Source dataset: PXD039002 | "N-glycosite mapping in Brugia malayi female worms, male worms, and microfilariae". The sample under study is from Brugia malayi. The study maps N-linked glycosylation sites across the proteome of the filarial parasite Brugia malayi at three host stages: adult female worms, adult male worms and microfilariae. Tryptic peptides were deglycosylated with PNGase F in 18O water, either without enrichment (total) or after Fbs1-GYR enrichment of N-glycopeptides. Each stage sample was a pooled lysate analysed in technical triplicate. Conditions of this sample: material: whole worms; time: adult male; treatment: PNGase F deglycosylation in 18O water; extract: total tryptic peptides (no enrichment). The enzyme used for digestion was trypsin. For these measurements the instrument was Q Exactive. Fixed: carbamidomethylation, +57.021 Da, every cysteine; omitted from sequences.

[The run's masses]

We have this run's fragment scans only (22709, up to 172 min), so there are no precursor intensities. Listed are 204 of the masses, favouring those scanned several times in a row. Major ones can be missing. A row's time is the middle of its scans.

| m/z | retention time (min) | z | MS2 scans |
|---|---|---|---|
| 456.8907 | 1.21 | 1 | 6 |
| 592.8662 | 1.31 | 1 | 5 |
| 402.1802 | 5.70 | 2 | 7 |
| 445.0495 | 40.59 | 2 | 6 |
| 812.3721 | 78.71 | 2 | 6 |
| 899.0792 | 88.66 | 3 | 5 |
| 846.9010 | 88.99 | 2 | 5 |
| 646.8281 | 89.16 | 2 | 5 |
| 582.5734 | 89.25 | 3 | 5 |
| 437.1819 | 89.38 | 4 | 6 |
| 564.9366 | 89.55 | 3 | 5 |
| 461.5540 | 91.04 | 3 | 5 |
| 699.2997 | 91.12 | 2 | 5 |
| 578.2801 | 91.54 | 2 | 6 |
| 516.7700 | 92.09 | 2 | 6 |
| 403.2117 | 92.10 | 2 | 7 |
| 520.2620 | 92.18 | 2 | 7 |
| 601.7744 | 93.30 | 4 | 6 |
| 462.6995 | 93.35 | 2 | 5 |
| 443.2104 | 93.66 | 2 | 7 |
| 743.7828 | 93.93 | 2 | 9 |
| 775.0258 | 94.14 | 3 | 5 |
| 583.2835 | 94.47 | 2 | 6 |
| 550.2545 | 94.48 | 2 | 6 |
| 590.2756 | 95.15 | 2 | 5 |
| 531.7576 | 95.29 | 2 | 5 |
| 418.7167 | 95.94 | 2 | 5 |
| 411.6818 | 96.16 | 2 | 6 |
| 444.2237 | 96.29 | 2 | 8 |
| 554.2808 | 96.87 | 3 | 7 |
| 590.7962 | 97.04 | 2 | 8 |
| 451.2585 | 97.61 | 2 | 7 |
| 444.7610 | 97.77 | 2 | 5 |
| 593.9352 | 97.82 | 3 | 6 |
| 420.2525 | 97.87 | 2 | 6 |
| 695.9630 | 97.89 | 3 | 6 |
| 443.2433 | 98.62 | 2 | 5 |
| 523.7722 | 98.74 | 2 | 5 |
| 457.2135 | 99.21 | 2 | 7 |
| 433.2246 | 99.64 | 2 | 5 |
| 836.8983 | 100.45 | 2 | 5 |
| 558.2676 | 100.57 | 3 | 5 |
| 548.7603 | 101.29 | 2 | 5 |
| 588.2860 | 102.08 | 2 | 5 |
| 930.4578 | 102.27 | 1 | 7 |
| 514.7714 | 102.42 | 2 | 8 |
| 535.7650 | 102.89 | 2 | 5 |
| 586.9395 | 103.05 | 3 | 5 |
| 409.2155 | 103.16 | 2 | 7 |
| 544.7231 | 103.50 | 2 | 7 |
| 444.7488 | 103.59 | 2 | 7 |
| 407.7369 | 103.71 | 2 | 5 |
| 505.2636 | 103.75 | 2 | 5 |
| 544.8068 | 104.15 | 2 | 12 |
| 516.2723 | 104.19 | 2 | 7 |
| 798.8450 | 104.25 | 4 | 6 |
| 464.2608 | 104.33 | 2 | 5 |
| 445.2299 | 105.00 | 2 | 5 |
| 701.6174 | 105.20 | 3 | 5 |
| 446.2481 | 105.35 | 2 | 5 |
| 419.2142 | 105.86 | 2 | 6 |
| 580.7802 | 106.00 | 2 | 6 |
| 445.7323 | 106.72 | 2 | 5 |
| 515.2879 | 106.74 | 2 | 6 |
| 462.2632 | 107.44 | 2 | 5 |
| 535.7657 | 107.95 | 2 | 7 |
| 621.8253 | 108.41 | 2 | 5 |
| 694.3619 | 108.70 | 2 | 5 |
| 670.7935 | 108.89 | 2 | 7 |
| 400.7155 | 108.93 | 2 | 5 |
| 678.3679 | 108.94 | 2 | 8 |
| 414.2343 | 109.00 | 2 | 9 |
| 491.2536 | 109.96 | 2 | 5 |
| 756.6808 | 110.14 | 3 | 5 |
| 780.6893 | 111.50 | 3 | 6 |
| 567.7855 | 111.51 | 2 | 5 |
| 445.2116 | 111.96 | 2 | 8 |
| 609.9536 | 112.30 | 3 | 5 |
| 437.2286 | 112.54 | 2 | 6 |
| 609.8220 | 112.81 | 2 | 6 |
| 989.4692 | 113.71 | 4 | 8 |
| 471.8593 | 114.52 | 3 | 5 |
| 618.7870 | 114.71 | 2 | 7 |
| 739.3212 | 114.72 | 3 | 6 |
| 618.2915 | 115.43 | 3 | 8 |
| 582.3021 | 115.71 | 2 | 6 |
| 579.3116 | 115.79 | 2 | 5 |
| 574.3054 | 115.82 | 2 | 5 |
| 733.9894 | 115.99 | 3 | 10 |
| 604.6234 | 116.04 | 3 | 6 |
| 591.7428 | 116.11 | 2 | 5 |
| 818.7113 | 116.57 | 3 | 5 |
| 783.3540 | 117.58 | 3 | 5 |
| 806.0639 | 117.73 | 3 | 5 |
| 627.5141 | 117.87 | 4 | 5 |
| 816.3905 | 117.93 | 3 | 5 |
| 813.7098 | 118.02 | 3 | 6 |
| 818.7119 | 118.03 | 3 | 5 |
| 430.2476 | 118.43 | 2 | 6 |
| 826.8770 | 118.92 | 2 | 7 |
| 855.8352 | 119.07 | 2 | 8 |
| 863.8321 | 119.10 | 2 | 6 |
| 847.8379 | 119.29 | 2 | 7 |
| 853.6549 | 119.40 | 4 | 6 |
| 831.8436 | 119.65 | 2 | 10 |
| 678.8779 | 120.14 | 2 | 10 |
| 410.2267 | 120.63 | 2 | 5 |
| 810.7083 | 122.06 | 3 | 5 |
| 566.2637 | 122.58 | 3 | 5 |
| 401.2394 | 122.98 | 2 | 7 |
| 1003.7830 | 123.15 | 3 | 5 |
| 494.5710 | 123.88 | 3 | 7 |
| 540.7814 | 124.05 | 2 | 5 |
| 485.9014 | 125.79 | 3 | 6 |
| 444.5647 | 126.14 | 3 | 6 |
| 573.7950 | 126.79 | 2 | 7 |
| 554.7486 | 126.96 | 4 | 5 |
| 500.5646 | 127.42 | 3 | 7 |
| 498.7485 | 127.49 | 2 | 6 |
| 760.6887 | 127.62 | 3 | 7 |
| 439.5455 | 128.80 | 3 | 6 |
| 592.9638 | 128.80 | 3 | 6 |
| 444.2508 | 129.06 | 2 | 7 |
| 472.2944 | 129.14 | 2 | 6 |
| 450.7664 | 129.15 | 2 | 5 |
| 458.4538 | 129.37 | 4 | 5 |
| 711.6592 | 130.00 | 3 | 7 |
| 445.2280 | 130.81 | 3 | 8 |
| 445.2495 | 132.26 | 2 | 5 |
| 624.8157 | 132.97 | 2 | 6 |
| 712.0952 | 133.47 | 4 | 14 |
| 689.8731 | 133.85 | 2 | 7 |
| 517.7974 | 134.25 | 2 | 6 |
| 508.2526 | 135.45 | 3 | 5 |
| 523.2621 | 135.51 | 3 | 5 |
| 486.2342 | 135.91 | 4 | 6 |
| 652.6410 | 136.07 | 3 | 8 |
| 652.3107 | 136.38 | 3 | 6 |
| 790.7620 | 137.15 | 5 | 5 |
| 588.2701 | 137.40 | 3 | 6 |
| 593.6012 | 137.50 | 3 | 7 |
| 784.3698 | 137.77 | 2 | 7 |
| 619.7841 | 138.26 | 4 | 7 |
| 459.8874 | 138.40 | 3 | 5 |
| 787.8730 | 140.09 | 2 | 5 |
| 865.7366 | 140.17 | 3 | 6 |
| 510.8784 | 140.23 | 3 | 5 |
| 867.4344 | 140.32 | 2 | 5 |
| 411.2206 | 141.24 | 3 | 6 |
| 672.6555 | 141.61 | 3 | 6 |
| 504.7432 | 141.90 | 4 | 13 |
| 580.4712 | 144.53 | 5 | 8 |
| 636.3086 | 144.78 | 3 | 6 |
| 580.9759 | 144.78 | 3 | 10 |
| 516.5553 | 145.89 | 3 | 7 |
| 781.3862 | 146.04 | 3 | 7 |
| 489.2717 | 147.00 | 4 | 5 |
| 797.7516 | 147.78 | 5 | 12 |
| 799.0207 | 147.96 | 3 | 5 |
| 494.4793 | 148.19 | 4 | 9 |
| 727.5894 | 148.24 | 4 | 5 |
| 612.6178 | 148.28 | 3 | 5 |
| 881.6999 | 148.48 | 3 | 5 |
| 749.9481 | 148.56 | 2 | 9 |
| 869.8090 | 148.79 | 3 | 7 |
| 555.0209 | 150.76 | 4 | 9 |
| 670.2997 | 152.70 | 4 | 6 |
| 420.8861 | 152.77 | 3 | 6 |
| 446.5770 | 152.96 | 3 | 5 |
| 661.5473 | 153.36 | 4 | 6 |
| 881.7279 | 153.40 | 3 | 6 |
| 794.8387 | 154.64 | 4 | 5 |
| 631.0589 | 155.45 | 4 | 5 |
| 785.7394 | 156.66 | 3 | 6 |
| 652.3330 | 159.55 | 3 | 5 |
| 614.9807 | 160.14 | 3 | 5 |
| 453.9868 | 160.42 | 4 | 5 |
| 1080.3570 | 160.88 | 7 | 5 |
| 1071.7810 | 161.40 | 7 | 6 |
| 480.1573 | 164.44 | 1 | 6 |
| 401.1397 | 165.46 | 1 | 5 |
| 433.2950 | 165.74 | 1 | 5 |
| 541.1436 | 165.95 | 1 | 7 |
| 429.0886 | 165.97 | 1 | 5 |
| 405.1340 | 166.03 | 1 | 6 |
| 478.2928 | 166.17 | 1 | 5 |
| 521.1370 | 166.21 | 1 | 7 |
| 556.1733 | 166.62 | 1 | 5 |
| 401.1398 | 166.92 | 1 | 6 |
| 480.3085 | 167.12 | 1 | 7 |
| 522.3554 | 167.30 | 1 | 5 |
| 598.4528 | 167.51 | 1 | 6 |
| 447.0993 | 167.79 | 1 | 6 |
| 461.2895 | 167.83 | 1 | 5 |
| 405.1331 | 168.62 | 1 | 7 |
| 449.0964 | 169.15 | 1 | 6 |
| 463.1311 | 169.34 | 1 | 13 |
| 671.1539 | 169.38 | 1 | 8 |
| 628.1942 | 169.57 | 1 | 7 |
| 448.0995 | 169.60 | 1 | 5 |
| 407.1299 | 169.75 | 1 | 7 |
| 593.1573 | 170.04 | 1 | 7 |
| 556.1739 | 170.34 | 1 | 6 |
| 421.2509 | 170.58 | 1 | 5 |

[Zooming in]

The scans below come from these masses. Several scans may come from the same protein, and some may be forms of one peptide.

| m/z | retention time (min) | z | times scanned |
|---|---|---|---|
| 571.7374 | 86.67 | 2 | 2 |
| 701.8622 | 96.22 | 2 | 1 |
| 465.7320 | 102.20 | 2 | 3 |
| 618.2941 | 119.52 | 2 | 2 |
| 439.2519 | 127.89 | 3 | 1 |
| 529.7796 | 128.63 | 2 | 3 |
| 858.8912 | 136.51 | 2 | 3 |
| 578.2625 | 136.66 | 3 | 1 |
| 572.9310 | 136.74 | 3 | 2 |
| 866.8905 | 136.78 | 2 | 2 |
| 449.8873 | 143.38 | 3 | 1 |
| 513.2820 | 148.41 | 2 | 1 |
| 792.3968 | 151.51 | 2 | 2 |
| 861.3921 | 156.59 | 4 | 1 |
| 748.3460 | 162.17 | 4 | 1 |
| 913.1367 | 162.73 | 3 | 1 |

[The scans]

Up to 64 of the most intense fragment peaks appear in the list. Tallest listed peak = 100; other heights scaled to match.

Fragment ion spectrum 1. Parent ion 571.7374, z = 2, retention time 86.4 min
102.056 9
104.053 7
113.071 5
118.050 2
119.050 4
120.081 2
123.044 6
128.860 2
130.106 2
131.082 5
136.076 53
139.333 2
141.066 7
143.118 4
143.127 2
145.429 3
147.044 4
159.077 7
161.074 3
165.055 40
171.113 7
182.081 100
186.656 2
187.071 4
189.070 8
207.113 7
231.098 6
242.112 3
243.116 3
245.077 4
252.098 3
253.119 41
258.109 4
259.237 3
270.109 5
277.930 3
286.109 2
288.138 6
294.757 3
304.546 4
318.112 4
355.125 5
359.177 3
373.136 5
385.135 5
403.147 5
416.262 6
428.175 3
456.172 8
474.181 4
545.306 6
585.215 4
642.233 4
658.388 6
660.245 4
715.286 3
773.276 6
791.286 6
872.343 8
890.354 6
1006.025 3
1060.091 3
Call: GTEDAEGMVAY
Confidence: 99%
Fragment assignments: 102.056 -> immonium E, 104.053 -> immonium M, 131.082 -> a2, 136.076 -> immonium Y, 141.066 -> b2-H2O, 143.118 -> int. VA-CO, 159.077 -> b2, 161.074 -> int. GM-CO, 171.113 -> int. VA, 182.081 -> y1, 187.071 -> int. DA, 189.070 -> int. GM, 231.098 -> int. TE, 245.077 -> int. ED, 253.119 -> y2, 258.109 -> int. AEG, 270.109 -> b3-H2O, 288.138 -> int. GMV, 318.112 -> int. EGM, 359.177 -> int. GMVA, 373.136 -> int. DAEG, 385.135 -> b4-H2O, 403.147 -> b4, 456.172 -> b5-H2O, 474.181 -> b5, 585.215 -> b6-H2O, 642.233 -> b7-H2O, 660.245 -> b7, 773.276 -> b8-H2O, 791.286 -> b8, 872.343 -> b9-H2O, 890.354 -> b9

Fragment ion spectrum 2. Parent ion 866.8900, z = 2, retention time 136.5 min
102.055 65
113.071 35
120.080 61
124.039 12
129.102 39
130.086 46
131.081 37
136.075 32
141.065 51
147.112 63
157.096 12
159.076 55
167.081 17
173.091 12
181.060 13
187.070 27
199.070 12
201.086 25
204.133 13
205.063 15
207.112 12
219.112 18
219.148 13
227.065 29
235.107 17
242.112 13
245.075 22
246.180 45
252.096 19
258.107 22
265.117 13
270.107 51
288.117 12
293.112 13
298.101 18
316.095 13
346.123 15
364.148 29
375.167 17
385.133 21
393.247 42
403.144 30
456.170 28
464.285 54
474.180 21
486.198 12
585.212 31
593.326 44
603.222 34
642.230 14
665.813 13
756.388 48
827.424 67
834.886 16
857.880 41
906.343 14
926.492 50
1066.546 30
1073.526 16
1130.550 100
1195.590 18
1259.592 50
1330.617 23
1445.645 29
Relative to scan 1, the neutral mass is about 590.31 Da heavier. Recurring here: that scan's b2, b4 and b5.
Call: GTEDAEGM[Oxidation]VAYEAFVK
Confidence: 99%
Fragment assignments: 102.055 -> immonium E, 120.080 -> immonium F, 129.102 -> y1-H2O, 130.086 -> y1-NH3, 131.081 -> a2, 136.075 -> immonium Y, 141.065 -> b2-H2O, 147.112 -> y1, 159.076 -> b2, 173.091 -> int. AE-CO, 187.070 -> int. DA, 201.086 -> int. AE, 205.063 -> int. GM[Oxidation], 207.112 -> int. AY-CO, 219.112 -> int. AF, 227.065 -> int. ED-H2O, 235.107 -> int. AY, 245.075 -> int. ED, 246.180 -> y2, 258.107 -> int. AEG, 265.117 -> int. YE-CO, 270.107 -> b3-H2O, 288.117 -> b3, 293.112 -> int. YE, 346.123 -> int. TED, 364.148 -> int. AYE, 375.167 -> int. GM[Oxidation]VA, 385.133 -> b4-H2O, 393.247 -> y3, 403.144 -> b4, 456.170 -> b5-H2O, 464.285 -> y4, 474.180 -> b5, 585.212 -> b6-H2O, 593.326 -> y5, 603.222 -> b6, 642.230 -> b7-H2O, 665.813 -> y12^2, 756.388 -> y6, 827.424 -> y7, 834.886 -> parent-CH4SO^2, 857.880 -> parent-H2O^2, 906.343 -> b9, 926.492 -> y8, 1066.546 -> y10-CH4SO, 1073.526 -> y9, 1130.550 -> y10, 1195.590 -> y11-CH4SO, 1259.592 -> y11, 1330.617 -> y12, 1445.645 -> y13

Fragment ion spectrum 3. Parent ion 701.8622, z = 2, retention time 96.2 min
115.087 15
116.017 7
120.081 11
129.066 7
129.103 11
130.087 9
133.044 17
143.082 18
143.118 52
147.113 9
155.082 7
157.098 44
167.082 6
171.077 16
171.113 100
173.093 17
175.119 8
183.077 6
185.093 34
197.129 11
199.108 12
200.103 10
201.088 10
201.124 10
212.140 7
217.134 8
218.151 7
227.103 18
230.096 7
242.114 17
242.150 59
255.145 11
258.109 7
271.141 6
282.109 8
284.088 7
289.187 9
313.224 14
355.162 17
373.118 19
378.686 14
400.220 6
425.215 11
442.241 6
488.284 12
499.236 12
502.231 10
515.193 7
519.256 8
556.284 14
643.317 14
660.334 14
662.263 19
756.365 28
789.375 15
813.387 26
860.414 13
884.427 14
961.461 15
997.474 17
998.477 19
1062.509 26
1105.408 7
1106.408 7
Call: VAAVTTAEGDAQAAK
Confidence: 99%
Fragment assignments: 129.103 -> y1-H2O, 130.087 -> y1-NH3, 143.118 -> a2, 147.113 -> y1, 171.113 -> b2, 201.124 -> y2-NH3, 218.151 -> y2, 242.150 -> b3, 258.109 -> int. AEG, 271.141 -> int. AQA, 289.187 -> y3, 400.220 -> y4-NH3, 488.284 -> y5, 660.334 -> y7, 789.375 -> y8, 860.414 -> y9, 961.461 -> y10, 1062.509 -> y11

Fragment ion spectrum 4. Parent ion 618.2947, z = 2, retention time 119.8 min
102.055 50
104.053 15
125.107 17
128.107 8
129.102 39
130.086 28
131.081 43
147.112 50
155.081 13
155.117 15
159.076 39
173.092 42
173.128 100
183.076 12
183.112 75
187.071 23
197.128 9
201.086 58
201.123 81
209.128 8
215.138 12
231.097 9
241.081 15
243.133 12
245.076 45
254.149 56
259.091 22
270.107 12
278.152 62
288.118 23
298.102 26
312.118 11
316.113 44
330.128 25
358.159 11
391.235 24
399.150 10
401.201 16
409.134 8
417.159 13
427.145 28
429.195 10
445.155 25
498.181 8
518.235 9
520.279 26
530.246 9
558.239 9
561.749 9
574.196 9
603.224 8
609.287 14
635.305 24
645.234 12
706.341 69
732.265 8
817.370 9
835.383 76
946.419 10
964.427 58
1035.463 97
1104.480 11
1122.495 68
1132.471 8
Call: LSAEEADEIMK
Confidence: 99%
Fragment assignments: 102.055 -> immonium E, 104.053 -> immonium M, 129.102 -> y1-H2O, 130.086 -> y1-NH3, 131.081 -> int. SA-CO, 147.112 -> y1, 159.076 -> int. SA, 173.092 -> int. AE-CO, 173.128 -> a2, 183.076 -> int. AE-H2O, 183.112 -> b2-H2O, 187.071 -> int. AD, 201.086 -> int. AE, 201.123 -> b2, 215.138 -> int. EI-CO, 231.097 -> int. EE-CO, 241.081 -> int. EE-H2O, 243.133 -> int. EI, 245.076 -> int. DE, 254.149 -> b3-H2O, 259.091 -> int. EE, 270.107 -> int. SAE-H2O, 278.152 -> y2, 288.118 -> int. SAE, 298.102 -> int. EAD-H2O, 312.118 -> int. AEE-H2O, 316.113 -> int. EAD, 330.128 -> int. AEE, 358.159 -> int. DEI, 391.235 -> y3, 401.201 -> b4, 417.159 -> int. SAEE, 429.195 -> int. ADEI, 445.155 -> int. EEAD, 518.235 -> y9^2, 520.279 -> y4, 530.246 -> b5, 561.749 -> y10^2, 609.287 -> parent-H2O^2, 635.305 -> y5, 706.341 -> y6, 817.370 -> y7-H2O, 835.383 -> y7, 946.419 -> y8-H2O, 964.427 -> y8, 1035.463 -> y9, 1104.480 -> y10-H2O, 1122.495 -> y10

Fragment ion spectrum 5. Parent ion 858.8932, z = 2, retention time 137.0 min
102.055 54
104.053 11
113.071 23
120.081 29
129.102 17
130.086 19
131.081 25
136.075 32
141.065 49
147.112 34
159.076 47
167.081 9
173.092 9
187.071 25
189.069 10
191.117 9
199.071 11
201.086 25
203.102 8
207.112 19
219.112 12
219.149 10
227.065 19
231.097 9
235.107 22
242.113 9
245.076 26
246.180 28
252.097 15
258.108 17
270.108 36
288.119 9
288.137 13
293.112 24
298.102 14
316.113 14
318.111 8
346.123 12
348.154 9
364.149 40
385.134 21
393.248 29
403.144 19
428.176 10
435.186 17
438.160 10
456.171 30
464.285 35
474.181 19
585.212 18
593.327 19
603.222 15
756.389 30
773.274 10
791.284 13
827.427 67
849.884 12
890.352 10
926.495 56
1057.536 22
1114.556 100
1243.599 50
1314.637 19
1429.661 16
Against scan 2, the neutral mass is about 15.99 Da lighter. The peaks in common include scan 2's y1, y2, y3, y4, y5, y6, y7 and y8. Moved by the same mass: that scan's b9 to 890.352, y9 to 1057.536, y10 to 1114.556, y11 to 1243.599, y12 to 1314.637.
Call: GTEDAEGMVAYEAFVK
Confidence: 99%
Fragment assignments: 102.055 -> immonium E, 104.053 -> immonium M, 120.081 -> immonium F, 129.102 -> y1-H2O, 130.086 -> y1-NH3, 131.081 -> a2, 136.075 -> immonium Y, 141.065 -> b2-H2O, 147.112 -> y1, 159.076 -> b2, 173.092 -> int. AE-CO, 187.071 -> int. DA, 189.069 -> int. GM, 191.117 -> int. AF-CO, 201.086 -> int. AE, 203.102 -> int. TE-CO, 207.112 -> int. AY-CO, 219.112 -> int. AF, 227.065 -> int. ED-H2O, 231.097 -> int. TE, 235.107 -> int. AY, 245.076 -> int. ED, 246.180 -> y2, 258.108 -> int. AEG, 270.108 -> b3-H2O, 288.119 -> b3, 288.137 -> int. GMV, 293.112 -> int. YE, 298.102 -> int. EDA-H2O, 316.113 -> int. EDA, 318.111 -> int. EGM, 346.123 -> int. TED, 348.154 -> int. EAF, 364.149 -> int. AYE, 385.134 -> b4-H2O, 393.248 -> y3, 403.144 -> b4, 435.186 -> int. AYEA, 456.171 -> b5-H2O, 464.285 -> y4, 474.181 -> b5, 585.212 -> b6-H2O, 593.327 -> y5, 603.222 -> b6, 756.389 -> y6, 773.274 -> b8-H2O, 791.284 -> b8, 827.427 -> y7, 849.884 -> parent-H2O^2, 890.352 -> b9, 926.495 -> y8, 1057.536 -> y9, 1114.556 -> y10, 1243.599 -> y11, 1314.637 -> y12, 1429.661 -> y13

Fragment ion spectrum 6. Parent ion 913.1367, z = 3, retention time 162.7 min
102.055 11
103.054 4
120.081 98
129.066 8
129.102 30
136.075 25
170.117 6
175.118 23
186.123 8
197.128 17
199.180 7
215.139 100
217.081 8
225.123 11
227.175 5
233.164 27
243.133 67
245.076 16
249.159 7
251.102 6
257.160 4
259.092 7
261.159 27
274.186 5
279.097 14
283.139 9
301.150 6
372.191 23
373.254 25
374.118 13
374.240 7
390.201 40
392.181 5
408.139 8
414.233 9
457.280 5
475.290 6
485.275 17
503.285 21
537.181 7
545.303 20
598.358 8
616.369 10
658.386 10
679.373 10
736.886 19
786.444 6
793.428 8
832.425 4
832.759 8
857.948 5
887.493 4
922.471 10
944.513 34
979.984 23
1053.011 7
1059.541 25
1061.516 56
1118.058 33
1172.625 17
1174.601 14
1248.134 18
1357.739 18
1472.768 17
Call: EIFLLYDEELDGKIDGTQIGDVVR
Confidence: 99%
Fragment assignments: 102.055 -> a1, 120.081 -> immonium F, 136.075 -> immonium Y, 175.118 -> y1, 186.123 -> int. GK, 199.180 -> int. LL-CO, 215.139 -> a2, 217.081 -> int. DE-CO, 225.123 -> b2-H2O, 227.175 -> int. LL, 233.164 -> int. IF-CO, 243.133 -> b2, 245.076 -> int. DE, 251.102 -> int. YD-CO, 257.160 -> y2-NH3, 259.092 -> int. EE, 261.159 -> int. IF, 274.186 -> y2, 279.097 -> int. YD, 301.150 -> int. DGK, 372.191 -> b3-H2O, 373.254 -> y3, 374.118 -> int. DEE, 374.240 -> int. IFL, 390.201 -> b3, 392.181 -> int. LYD, 408.139 -> int. YDE, 414.233 -> int. LDGK, 475.290 -> a4, 485.275 -> b4-H2O, 503.285 -> b4, 537.181 -> int. YDEE, 545.303 -> y5, 598.358 -> b5-H2O, 616.369 -> b5, 658.386 -> y6, 679.373 -> y13^2, 736.886 -> y14^2, 786.444 -> y7, 793.428 -> y15^2, 832.425 -> y22^3, 832.759 -> y22^3 M+1, 857.948 -> y16^2, 887.493 -> y8, 922.471 -> y17^2, 944.513 -> y9, 979.984 -> y18^2, 1053.011 -> y19-NH3^2, 1059.541 -> y10, 1061.516 -> y19^2, 1118.058 -> y20^2, 1172.625 -> y11, 1174.601 -> y21^2, 1248.134 -> y22^2, 1357.739 -> y13, 1472.768 -> y14

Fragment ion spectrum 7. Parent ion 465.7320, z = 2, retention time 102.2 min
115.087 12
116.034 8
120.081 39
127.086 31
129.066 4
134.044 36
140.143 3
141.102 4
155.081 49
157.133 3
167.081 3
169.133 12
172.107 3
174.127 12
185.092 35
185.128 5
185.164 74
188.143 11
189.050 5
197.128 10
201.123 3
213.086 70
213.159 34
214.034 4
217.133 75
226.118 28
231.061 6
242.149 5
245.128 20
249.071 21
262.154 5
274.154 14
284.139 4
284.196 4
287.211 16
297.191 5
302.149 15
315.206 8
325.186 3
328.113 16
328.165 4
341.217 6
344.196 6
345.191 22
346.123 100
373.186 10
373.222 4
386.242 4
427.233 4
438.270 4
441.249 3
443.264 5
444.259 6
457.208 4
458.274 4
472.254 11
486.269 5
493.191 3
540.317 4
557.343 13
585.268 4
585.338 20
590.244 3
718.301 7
Call: VLAGPFPDD
Confidence: 99%
Fragment assignments: 116.034 -> y1-H2O, 120.081 -> immonium F, 134.044 -> y1, 185.164 -> a2, 213.159 -> b2, 226.118 -> int. AGP, 231.061 -> y2-H2O, 242.149 -> int. LAG, 249.071 -> y2, 284.196 -> b3, 302.149 -> int. GPF, 328.113 -> y3-H2O, 341.217 -> b4, 346.123 -> y3, 373.186 -> int. AGPF, 438.270 -> b5, 457.208 -> int. PFPD, 493.191 -> y4, 557.343 -> a6, 585.338 -> b6, 590.244 -> y5, 718.301 -> y7

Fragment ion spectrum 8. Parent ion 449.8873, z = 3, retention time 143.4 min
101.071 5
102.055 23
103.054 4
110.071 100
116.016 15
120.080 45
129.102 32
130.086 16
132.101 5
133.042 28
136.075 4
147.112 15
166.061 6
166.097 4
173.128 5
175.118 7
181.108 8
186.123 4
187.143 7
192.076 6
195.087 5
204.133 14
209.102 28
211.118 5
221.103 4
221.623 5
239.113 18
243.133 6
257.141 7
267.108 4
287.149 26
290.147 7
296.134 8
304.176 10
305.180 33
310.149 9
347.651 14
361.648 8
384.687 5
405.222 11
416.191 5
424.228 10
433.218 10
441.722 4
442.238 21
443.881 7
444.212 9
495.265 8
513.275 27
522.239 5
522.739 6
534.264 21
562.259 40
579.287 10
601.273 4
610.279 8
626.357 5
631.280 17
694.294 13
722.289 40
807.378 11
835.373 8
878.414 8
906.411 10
Call: FREECIAHTGK
Confidence: 99%
Fragment assignments: 102.055 -> immonium E, 110.071 -> immonium H, 120.080 -> immonium F, 129.102 -> y1-H2O, 130.086 -> y1-NH3, 133.042 -> immonium C(cam), 147.112 -> y1, 181.108 -> int. AH-CO, 186.123 -> y2-H2O, 204.133 -> y2, 209.102 -> int. AH, 211.118 -> int. HT-CO, 221.103 -> int. HT-H2O, 221.623 -> y4^2, 239.113 -> int. HT, 257.141 -> y5^2, 287.149 -> b2-NH3, 296.134 -> int. HTG, 304.176 -> b2, 305.180 -> y3, 310.149 -> int. AHT, 361.648 -> b5^2, 405.222 -> a3, 416.191 -> b3-NH3, 424.228 -> y4-H2O, 433.218 -> b3, 442.238 -> y4, 443.881 -> parent-H2O^3, 444.212 -> parent-NH3^3, 495.265 -> y5-H2O, 513.275 -> y5, 522.239 -> b8^2, 522.739 -> y9^2, 534.264 -> a4, 562.259 -> b4, 601.273 -> b10^2, 626.357 -> y6, 694.294 -> a5, 722.289 -> b5, 807.378 -> a6, 835.373 -> b6, 878.414 -> a7, 906.411 -> b7

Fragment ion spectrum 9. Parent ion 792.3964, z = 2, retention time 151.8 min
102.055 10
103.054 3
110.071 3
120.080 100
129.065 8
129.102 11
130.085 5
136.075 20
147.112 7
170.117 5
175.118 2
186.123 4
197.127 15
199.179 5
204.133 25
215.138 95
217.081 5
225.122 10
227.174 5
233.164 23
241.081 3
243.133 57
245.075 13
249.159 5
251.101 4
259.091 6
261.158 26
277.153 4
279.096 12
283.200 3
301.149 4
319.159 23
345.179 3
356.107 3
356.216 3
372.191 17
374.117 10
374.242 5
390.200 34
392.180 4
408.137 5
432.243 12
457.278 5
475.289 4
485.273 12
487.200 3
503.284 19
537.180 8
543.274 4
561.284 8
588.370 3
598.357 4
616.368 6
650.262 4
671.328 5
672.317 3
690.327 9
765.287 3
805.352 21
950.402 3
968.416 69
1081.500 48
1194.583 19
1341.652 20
Against scan 6, the neutral mass is about 1153.61 Da lighter. Recurring here: scan 6's b2, b3, b4 and b5. Moved by the same mass, divided by the ion's charge: that scan's y13 to 204.133 (y2 here), y14 to 319.159 (y3 here), y22^2 to 671.328 (y11^2 here).
Call: EIFLLYDEELDGK
Confidence: 99%
Fragment assignments: 102.055 -> a1, 120.080 -> immonium F, 129.102 -> y1-H2O, 130.085 -> y1-NH3, 136.075 -> immonium Y, 147.112 -> y1, 186.123 -> y2-H2O, 199.179 -> int. LL-CO, 204.133 -> y2, 215.138 -> a2, 217.081 -> int. DE-CO, 225.122 -> b2-H2O, 227.174 -> int. LL, 233.164 -> int. IF-CO, 241.081 -> int. EE-H2O, 243.133 -> b2, 245.075 -> int. DE, 249.159 -> int. LY-CO, 251.101 -> int. YD-CO, 259.091 -> int. EE, 261.158 -> int. IF, 277.153 -> int. LY, 279.096 -> int. YD, 301.149 -> y3-H2O, 319.159 -> y3, 356.107 -> int. DEE-H2O, 372.191 -> b3-H2O, 374.117 -> int. DEE, 374.242 -> int. IFL, 390.200 -> b3, 392.180 -> int. LYD, 408.137 -> int. YDE, 432.243 -> y4, 475.289 -> a4, 485.273 -> b4-H2O, 487.200 -> int. DEEL, 503.284 -> b4, 537.180 -> int. YDEE, 543.274 -> y5-H2O, 561.284 -> y5, 588.370 -> a5, 598.357 -> b5-H2O, 616.368 -> b5, 671.328 -> y11^2, 672.317 -> y6-H2O, 690.327 -> y6, 805.352 -> y7, 950.402 -> y8-H2O, 968.416 -> y8, 1081.500 -> y9, 1194.583 -> y10, 1341.652 -> y11

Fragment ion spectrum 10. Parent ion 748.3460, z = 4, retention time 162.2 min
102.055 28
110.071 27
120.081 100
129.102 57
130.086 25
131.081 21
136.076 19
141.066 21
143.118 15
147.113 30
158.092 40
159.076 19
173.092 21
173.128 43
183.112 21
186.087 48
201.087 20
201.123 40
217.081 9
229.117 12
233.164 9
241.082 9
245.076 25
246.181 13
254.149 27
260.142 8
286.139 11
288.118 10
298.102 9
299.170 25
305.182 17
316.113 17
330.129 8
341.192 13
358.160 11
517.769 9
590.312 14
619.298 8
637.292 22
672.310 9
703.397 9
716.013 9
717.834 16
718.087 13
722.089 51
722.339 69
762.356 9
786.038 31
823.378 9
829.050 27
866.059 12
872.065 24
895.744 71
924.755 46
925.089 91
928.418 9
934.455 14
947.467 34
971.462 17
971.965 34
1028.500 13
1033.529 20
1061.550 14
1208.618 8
Call: none found

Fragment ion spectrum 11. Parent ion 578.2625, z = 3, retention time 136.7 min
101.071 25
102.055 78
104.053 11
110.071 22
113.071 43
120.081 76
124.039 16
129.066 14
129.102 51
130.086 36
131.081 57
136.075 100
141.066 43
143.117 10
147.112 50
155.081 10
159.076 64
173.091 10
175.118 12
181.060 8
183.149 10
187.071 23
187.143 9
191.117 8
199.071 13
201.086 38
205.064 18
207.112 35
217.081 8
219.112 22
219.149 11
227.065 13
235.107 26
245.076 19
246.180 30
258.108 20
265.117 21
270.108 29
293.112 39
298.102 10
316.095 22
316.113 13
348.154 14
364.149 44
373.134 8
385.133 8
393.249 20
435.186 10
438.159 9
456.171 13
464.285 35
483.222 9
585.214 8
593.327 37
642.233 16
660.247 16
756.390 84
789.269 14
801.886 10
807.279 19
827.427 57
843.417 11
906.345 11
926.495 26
The same neutral mass as scan 2, at another charge and at about the same time. Recurring here: scan 2's y1, y2, y3, y4, y5, y6, y7 and y8.
Call: GTEDAEGM[Oxidation]VAYEAFVK
Confidence: 99%
Fragment assignments: 102.055 -> immonium E, 104.053 -> immonium M, 120.081 -> immonium F, 129.102 -> y1-H2O, 130.086 -> y1-NH3, 131.081 -> a2, 136.075 -> immonium Y, 141.066 -> b2-H2O, 147.112 -> y1, 159.076 -> b2, 173.091 -> int. AE-CO, 187.071 -> int. DA, 191.117 -> int. AF-CO, 201.086 -> int. AE, 205.064 -> int. GM[Oxidation], 207.112 -> int. AY-CO, 217.081 -> int. ED-CO, 219.112 -> int. AF, 227.065 -> int. ED-H2O, 235.107 -> int. AY, 245.076 -> int. ED, 246.180 -> y2, 258.108 -> int. AEG, 265.117 -> int. YE-CO, 270.108 -> b3-H2O, 293.112 -> int. YE, 298.102 -> int. EDA-H2O, 316.113 -> int. EDA, 348.154 -> int. EAF, 364.149 -> int. AYE, 373.134 -> int. DAEG, 385.133 -> b4-H2O, 393.249 -> y3, 435.186 -> int. AYEA, 456.171 -> b5-H2O, 464.285 -> y4, 585.214 -> b6-H2O, 593.327 -> y5, 642.233 -> b7-H2O, 660.247 -> b7, 756.390 -> y6, 789.269 -> b8-H2O, 807.279 -> b8, 827.427 -> y7, 906.345 -> b9, 926.495 -> y8

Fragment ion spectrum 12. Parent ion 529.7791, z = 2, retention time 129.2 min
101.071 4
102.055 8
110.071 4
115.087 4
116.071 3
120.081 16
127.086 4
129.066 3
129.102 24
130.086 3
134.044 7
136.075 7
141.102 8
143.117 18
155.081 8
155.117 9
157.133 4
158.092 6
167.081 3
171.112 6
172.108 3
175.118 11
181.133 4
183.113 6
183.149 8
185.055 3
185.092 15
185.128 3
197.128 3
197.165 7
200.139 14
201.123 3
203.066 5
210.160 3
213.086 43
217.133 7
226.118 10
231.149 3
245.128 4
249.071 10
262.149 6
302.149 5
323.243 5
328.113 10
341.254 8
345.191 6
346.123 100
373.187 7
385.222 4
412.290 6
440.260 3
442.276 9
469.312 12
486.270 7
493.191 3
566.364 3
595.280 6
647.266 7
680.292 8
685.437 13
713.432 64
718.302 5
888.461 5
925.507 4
Against scan 7, the neutral mass is about 128.09 Da heavier. Recurring here: scan 7's y1, y2, y3, y4 and y7. Shifted by that mass: scan 7's b2 to 341.254 (b3 here), b3 to 412.290 (b4 here), b4 to 469.312 (b5 here), b5 to 566.364 (b6 here), b6 to 713.432 (b7 here).
Call: KVLAGPFPDD
Confidence: 99%
Fragment assignments: 101.071 -> int. AG-CO, 120.081 -> immonium F, 127.086 -> int. GP-CO, 129.066 -> int. AG, 134.044 -> y1, 155.081 -> int. GP, 157.133 -> int. LA-CO, 185.092 -> int. PD-CO, 185.128 -> int. LA, 210.160 -> b2-H2O, 213.086 -> int. PD, 217.133 -> int. PF-CO, 226.118 -> int. AGP, 245.128 -> int. PF, 249.071 -> y2, 302.149 -> int. GPF, 323.243 -> b3-H2O, 328.113 -> y3-H2O, 341.254 -> b3, 346.123 -> y3, 373.187 -> int. AGPF, 412.290 -> b4, 469.312 -> b5, 493.191 -> y4, 566.364 -> b6, 647.266 -> y6, 685.437 -> a7, 713.432 -> b7, 718.302 -> y7, 925.507 -> b9

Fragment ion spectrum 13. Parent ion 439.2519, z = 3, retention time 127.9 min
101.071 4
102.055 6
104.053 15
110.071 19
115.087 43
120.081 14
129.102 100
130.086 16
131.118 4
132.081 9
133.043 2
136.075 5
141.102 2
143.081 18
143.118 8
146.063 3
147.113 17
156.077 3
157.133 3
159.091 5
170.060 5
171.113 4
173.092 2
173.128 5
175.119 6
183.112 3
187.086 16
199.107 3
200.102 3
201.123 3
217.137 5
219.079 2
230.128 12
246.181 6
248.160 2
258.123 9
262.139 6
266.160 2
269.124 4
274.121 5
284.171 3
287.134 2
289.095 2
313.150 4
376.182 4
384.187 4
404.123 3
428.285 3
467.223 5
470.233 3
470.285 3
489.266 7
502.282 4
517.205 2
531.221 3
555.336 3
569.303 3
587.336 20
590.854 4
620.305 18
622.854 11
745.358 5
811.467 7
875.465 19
Call: AAGLKPTNAM[Oxidation]VVK
Confidence: 99%
Fragment assignments: 104.053 -> immonium M, 115.087 -> a2, 129.102 -> y1-H2O, 130.086 -> y1-NH3, 143.081 -> b2, 147.113 -> y1, 173.128 -> y3^2, 200.102 -> b3, 246.181 -> y2, 269.124 -> int. TNA-H2O, 287.134 -> int. TNA, 313.150 -> int. PTN, 384.187 -> int. PTNA, 428.285 -> y4-CH4SO, 470.285 -> y9-CH4SO^2, 502.282 -> y9^2, 531.221 -> int. PTNAM[Oxidation], 555.336 -> y11-CH4SO^2, 587.336 -> y11^2, 590.854 -> y12-CH4SO^2, 622.854 -> y12^2, 811.467 -> y8-CH4SO, 875.465 -> y8

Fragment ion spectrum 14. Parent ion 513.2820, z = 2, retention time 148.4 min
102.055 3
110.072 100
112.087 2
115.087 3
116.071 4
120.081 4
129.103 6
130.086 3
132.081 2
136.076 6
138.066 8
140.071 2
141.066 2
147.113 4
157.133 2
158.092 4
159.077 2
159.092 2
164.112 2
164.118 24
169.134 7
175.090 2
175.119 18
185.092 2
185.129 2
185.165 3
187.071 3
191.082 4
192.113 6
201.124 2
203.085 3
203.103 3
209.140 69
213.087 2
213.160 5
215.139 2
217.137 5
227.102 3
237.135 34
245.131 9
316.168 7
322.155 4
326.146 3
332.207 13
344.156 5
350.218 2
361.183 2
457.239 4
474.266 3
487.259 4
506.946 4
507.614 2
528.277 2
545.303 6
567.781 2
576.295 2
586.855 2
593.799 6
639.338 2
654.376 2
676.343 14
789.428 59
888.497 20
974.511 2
Call: HVLMALGER
Confidence: 99%
Fragment assignments: 102.055 -> immonium E, 110.072 -> immonium H, 112.087 -> immonium R-NH3, 157.133 -> int. AL-CO, 158.092 -> y1-NH3, 159.077 -> int. GE-CO, 175.090 -> int. MA-CO, 175.119 -> y1, 185.129 -> int. AL, 185.165 -> int. VL-CO, 187.071 -> int. GE, 203.085 -> int. MA, 209.140 -> a2, 213.160 -> int. VL, 217.137 -> int. LM-CO, 237.135 -> b2, 245.131 -> int. LM, 316.168 -> int. LMA, 332.207 -> b3-H2O, 344.156 -> y3-NH3, 350.218 -> b3, 361.183 -> y3, 457.239 -> y4-NH3, 474.266 -> y4, 528.277 -> y5-NH3, 545.303 -> y5, 676.343 -> y6, 789.428 -> y7, 888.497 -> y8

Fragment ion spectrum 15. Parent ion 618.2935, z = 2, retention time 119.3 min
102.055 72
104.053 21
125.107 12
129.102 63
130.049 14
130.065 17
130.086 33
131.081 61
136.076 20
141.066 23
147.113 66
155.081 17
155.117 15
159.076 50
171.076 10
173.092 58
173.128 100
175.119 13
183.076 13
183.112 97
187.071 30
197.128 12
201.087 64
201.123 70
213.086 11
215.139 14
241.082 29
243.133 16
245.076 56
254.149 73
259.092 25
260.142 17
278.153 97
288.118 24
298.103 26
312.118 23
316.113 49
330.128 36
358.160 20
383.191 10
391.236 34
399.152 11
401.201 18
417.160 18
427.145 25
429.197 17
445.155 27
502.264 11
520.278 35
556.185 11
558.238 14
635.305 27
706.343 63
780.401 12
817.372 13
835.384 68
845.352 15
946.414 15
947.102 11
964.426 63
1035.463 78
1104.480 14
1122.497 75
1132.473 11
Same precursor as scan 4. The peaks in common include that scan's y3, y4, y5, y6, y7, y8, y9 and y10.
Call: LSAEEADEIMK
Confidence: 99%
Fragment assignments: 102.055 -> immonium E, 104.053 -> immonium M, 129.102 -> y1-H2O, 130.086 -> y1-NH3, 131.081 -> int. SA-CO, 141.066 -> int. SA-H2O, 147.113 -> y1, 159.076 -> int. SA, 173.092 -> int. AE-CO, 173.128 -> a2, 183.076 -> int. AE-H2O, 183.112 -> b2-H2O, 187.071 -> int. AD, 201.087 -> int. AE, 201.123 -> b2, 215.139 -> int. EI-CO, 241.082 -> int. EE-H2O, 243.133 -> int. EI, 245.076 -> int. DE, 254.149 -> b3-H2O, 259.092 -> int. EE, 260.142 -> y2-H2O, 278.153 -> y2, 288.118 -> int. SAE, 298.103 -> int. EAD-H2O, 312.118 -> int. AEE-H2O, 316.113 -> int. EAD, 330.128 -> int. AEE, 358.160 -> int. DEI, 383.191 -> b4-H2O, 391.236 -> y3, 401.201 -> b4, 417.160 -> int. SAEE, 429.197 -> int. ADEI, 445.155 -> int. EEAD, 502.264 -> y4-H2O, 520.278 -> y4, 635.305 -> y5, 706.343 -> y6, 817.372 -> y7-H2O, 835.384 -> y7, 845.352 -> b8, 946.414 -> y8-H2O, 964.426 -> y8, 1035.463 -> y9, 1104.480 -> y10-H2O, 1122.497 -> y10

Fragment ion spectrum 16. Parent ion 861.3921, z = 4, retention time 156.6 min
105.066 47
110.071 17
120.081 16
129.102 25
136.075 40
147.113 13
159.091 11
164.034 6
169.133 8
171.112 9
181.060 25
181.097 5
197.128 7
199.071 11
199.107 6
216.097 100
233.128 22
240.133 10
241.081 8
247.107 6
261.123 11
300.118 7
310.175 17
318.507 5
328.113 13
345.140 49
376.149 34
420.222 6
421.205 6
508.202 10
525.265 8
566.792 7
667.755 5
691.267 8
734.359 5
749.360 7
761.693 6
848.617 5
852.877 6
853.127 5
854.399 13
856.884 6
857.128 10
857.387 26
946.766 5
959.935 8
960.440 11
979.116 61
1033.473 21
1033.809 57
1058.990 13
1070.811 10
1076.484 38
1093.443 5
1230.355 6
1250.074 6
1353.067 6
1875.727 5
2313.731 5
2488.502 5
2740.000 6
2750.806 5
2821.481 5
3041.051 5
Call: SQEYPYDWEKPTPVMESDEHGADLLSQYK
Confidence: 90%
Fragment assignments: 110.071 -> immonium H, 129.102 -> y1-H2O, 136.075 -> immonium Y, 147.113 -> y1, 159.091 -> immonium W, 169.133 -> int. PV-CO, 171.112 -> int. PT-CO, 181.097 -> int. PT-H2O, 197.128 -> int. PV, 199.071 -> b2-NH3, 199.107 -> int. PT, 216.097 -> b2, 233.128 -> int. YP-CO, 261.123 -> int. YP, 310.175 -> y2, 328.113 -> b3-NH3, 345.140 -> b3, 376.149 -> int. PYD, 420.222 -> y3-H2O, 421.205 -> y3-NH3, 508.202 -> b4, 525.265 -> y4, 691.267 -> int. PYDWE, 852.877 -> y15-H2O^2, 856.884 -> parent-H2O^4, 857.128 -> parent-NH3^4, 857.387 -> parent-NH3^4 M+1, 946.766 -> y24^3, 959.935 -> y17^2, 960.440 -> y17^2 M+1, 979.116 -> y25^3, 1033.473 -> y26^3, 1033.809 -> y26^3 M+1, 1058.990 -> y19^2, 1076.484 -> y27^3

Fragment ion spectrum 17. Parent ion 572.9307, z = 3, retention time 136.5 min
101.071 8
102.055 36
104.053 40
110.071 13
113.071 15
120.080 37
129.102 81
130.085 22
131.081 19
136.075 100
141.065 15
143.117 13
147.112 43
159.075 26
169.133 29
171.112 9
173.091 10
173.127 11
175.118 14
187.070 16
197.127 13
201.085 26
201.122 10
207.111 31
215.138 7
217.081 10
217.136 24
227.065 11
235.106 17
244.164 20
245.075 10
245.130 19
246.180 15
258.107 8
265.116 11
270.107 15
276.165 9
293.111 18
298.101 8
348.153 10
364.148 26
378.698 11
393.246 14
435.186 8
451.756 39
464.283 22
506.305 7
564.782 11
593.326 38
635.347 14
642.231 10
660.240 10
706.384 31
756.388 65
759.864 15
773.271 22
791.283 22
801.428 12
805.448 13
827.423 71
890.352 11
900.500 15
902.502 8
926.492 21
The same neutral mass as scan 5, at another charge. Recurring here: scan 5's y1, y2, y3, y4, y5, y6, y7 and y8.
Call: GTEDAEGMVAYEAFVK
Confidence: 99%
Fragment assignments: 102.055 -> immonium E, 104.053 -> immonium M, 120.080 -> immonium F, 129.102 -> y1-H2O, 130.085 -> y1-NH3, 131.081 -> a2, 136.075 -> immonium Y, 141.065 -> b2-H2O, 143.117 -> int. VA-CO, 147.112 -> y1, 159.075 -> b2, 171.112 -> int. VA, 173.091 -> int. AE-CO, 187.070 -> int. DA, 197.127 -> y3^2, 201.085 -> int. AE, 207.111 -> int. AY-CO, 217.081 -> int. ED-CO, 227.065 -> int. ED-H2O, 235.106 -> int. AY, 245.075 -> int. ED, 246.180 -> y2, 258.107 -> int. AEG, 265.116 -> int. YE-CO, 270.107 -> b3-H2O, 293.111 -> int. YE, 348.153 -> int. EAF, 364.148 -> int. AYE, 378.698 -> y6^2, 393.246 -> y3, 435.186 -> int. AYEA, 464.283 -> y4, 593.326 -> y5, 642.231 -> b7-H2O, 660.240 -> b7, 756.388 -> y6, 773.271 -> b8-H2O, 791.283 -> b8, 827.423 -> y7, 890.352 -> b9, 926.492 -> y8

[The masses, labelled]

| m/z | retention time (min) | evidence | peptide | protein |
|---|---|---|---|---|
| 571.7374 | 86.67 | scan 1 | GTEDAEGMVAY | Bma-mlc-3 |
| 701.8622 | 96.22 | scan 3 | VAAVTTAEGDAQAAK | bma-phb-1 |
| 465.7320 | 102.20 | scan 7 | VLAGPFPDD | Bma-mlc-3 |
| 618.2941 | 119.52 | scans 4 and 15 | LSAEEADEIMK | Bma-mlc-3 |
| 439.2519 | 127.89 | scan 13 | AAGLKPTNAM[Oxidation]VVK | Bma-mlc-3 |
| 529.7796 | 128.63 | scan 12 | KVLAGPFPDD | Bma-mlc-3 |
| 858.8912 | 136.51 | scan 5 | GTEDAEGMVAYEAFVK | Bma-mlc-3 |
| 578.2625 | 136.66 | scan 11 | GTEDAEGM[Oxidation]VAYEAFVK | Bma-mlc-3 |
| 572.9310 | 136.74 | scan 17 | GTEDAEGMVAYEAFVK | Bma-mlc-3 |
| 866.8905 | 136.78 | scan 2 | GTEDAEGM[Oxidation]VAYEAFVK | Bma-mlc-3 |
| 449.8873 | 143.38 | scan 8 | FREECIAHTGK | Cytochrome b-c1 complex subunit 6 (A0A0H5SHJ5) |
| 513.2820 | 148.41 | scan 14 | HVLMALGER | Bma-mlc-3 |
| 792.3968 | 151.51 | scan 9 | EIFLLYDEELDGK | Bma-mlc-3 |
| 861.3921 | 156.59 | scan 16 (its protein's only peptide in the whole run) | SQEYPYDWEKPTPVMESDEHGADLLSQYK | Bm2077 (A0A0K0J4D4) (rests on one peptide) |
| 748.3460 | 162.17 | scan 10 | unassigned | - |
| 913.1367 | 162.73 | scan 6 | EIFLLYDEELDGKIDGTQIGDVVR | Bma-mlc-3 |

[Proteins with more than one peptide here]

- Scans 1, 2, 4, 5, 6, 7, 9, 11, 12, 13, 14, 15 and 17: 9 peptides of BMA-MLC-3 (Bma-mlc-3, A0A4E9F0X4). These scans cover residues 9-45 and 105-150 of its 150 residues.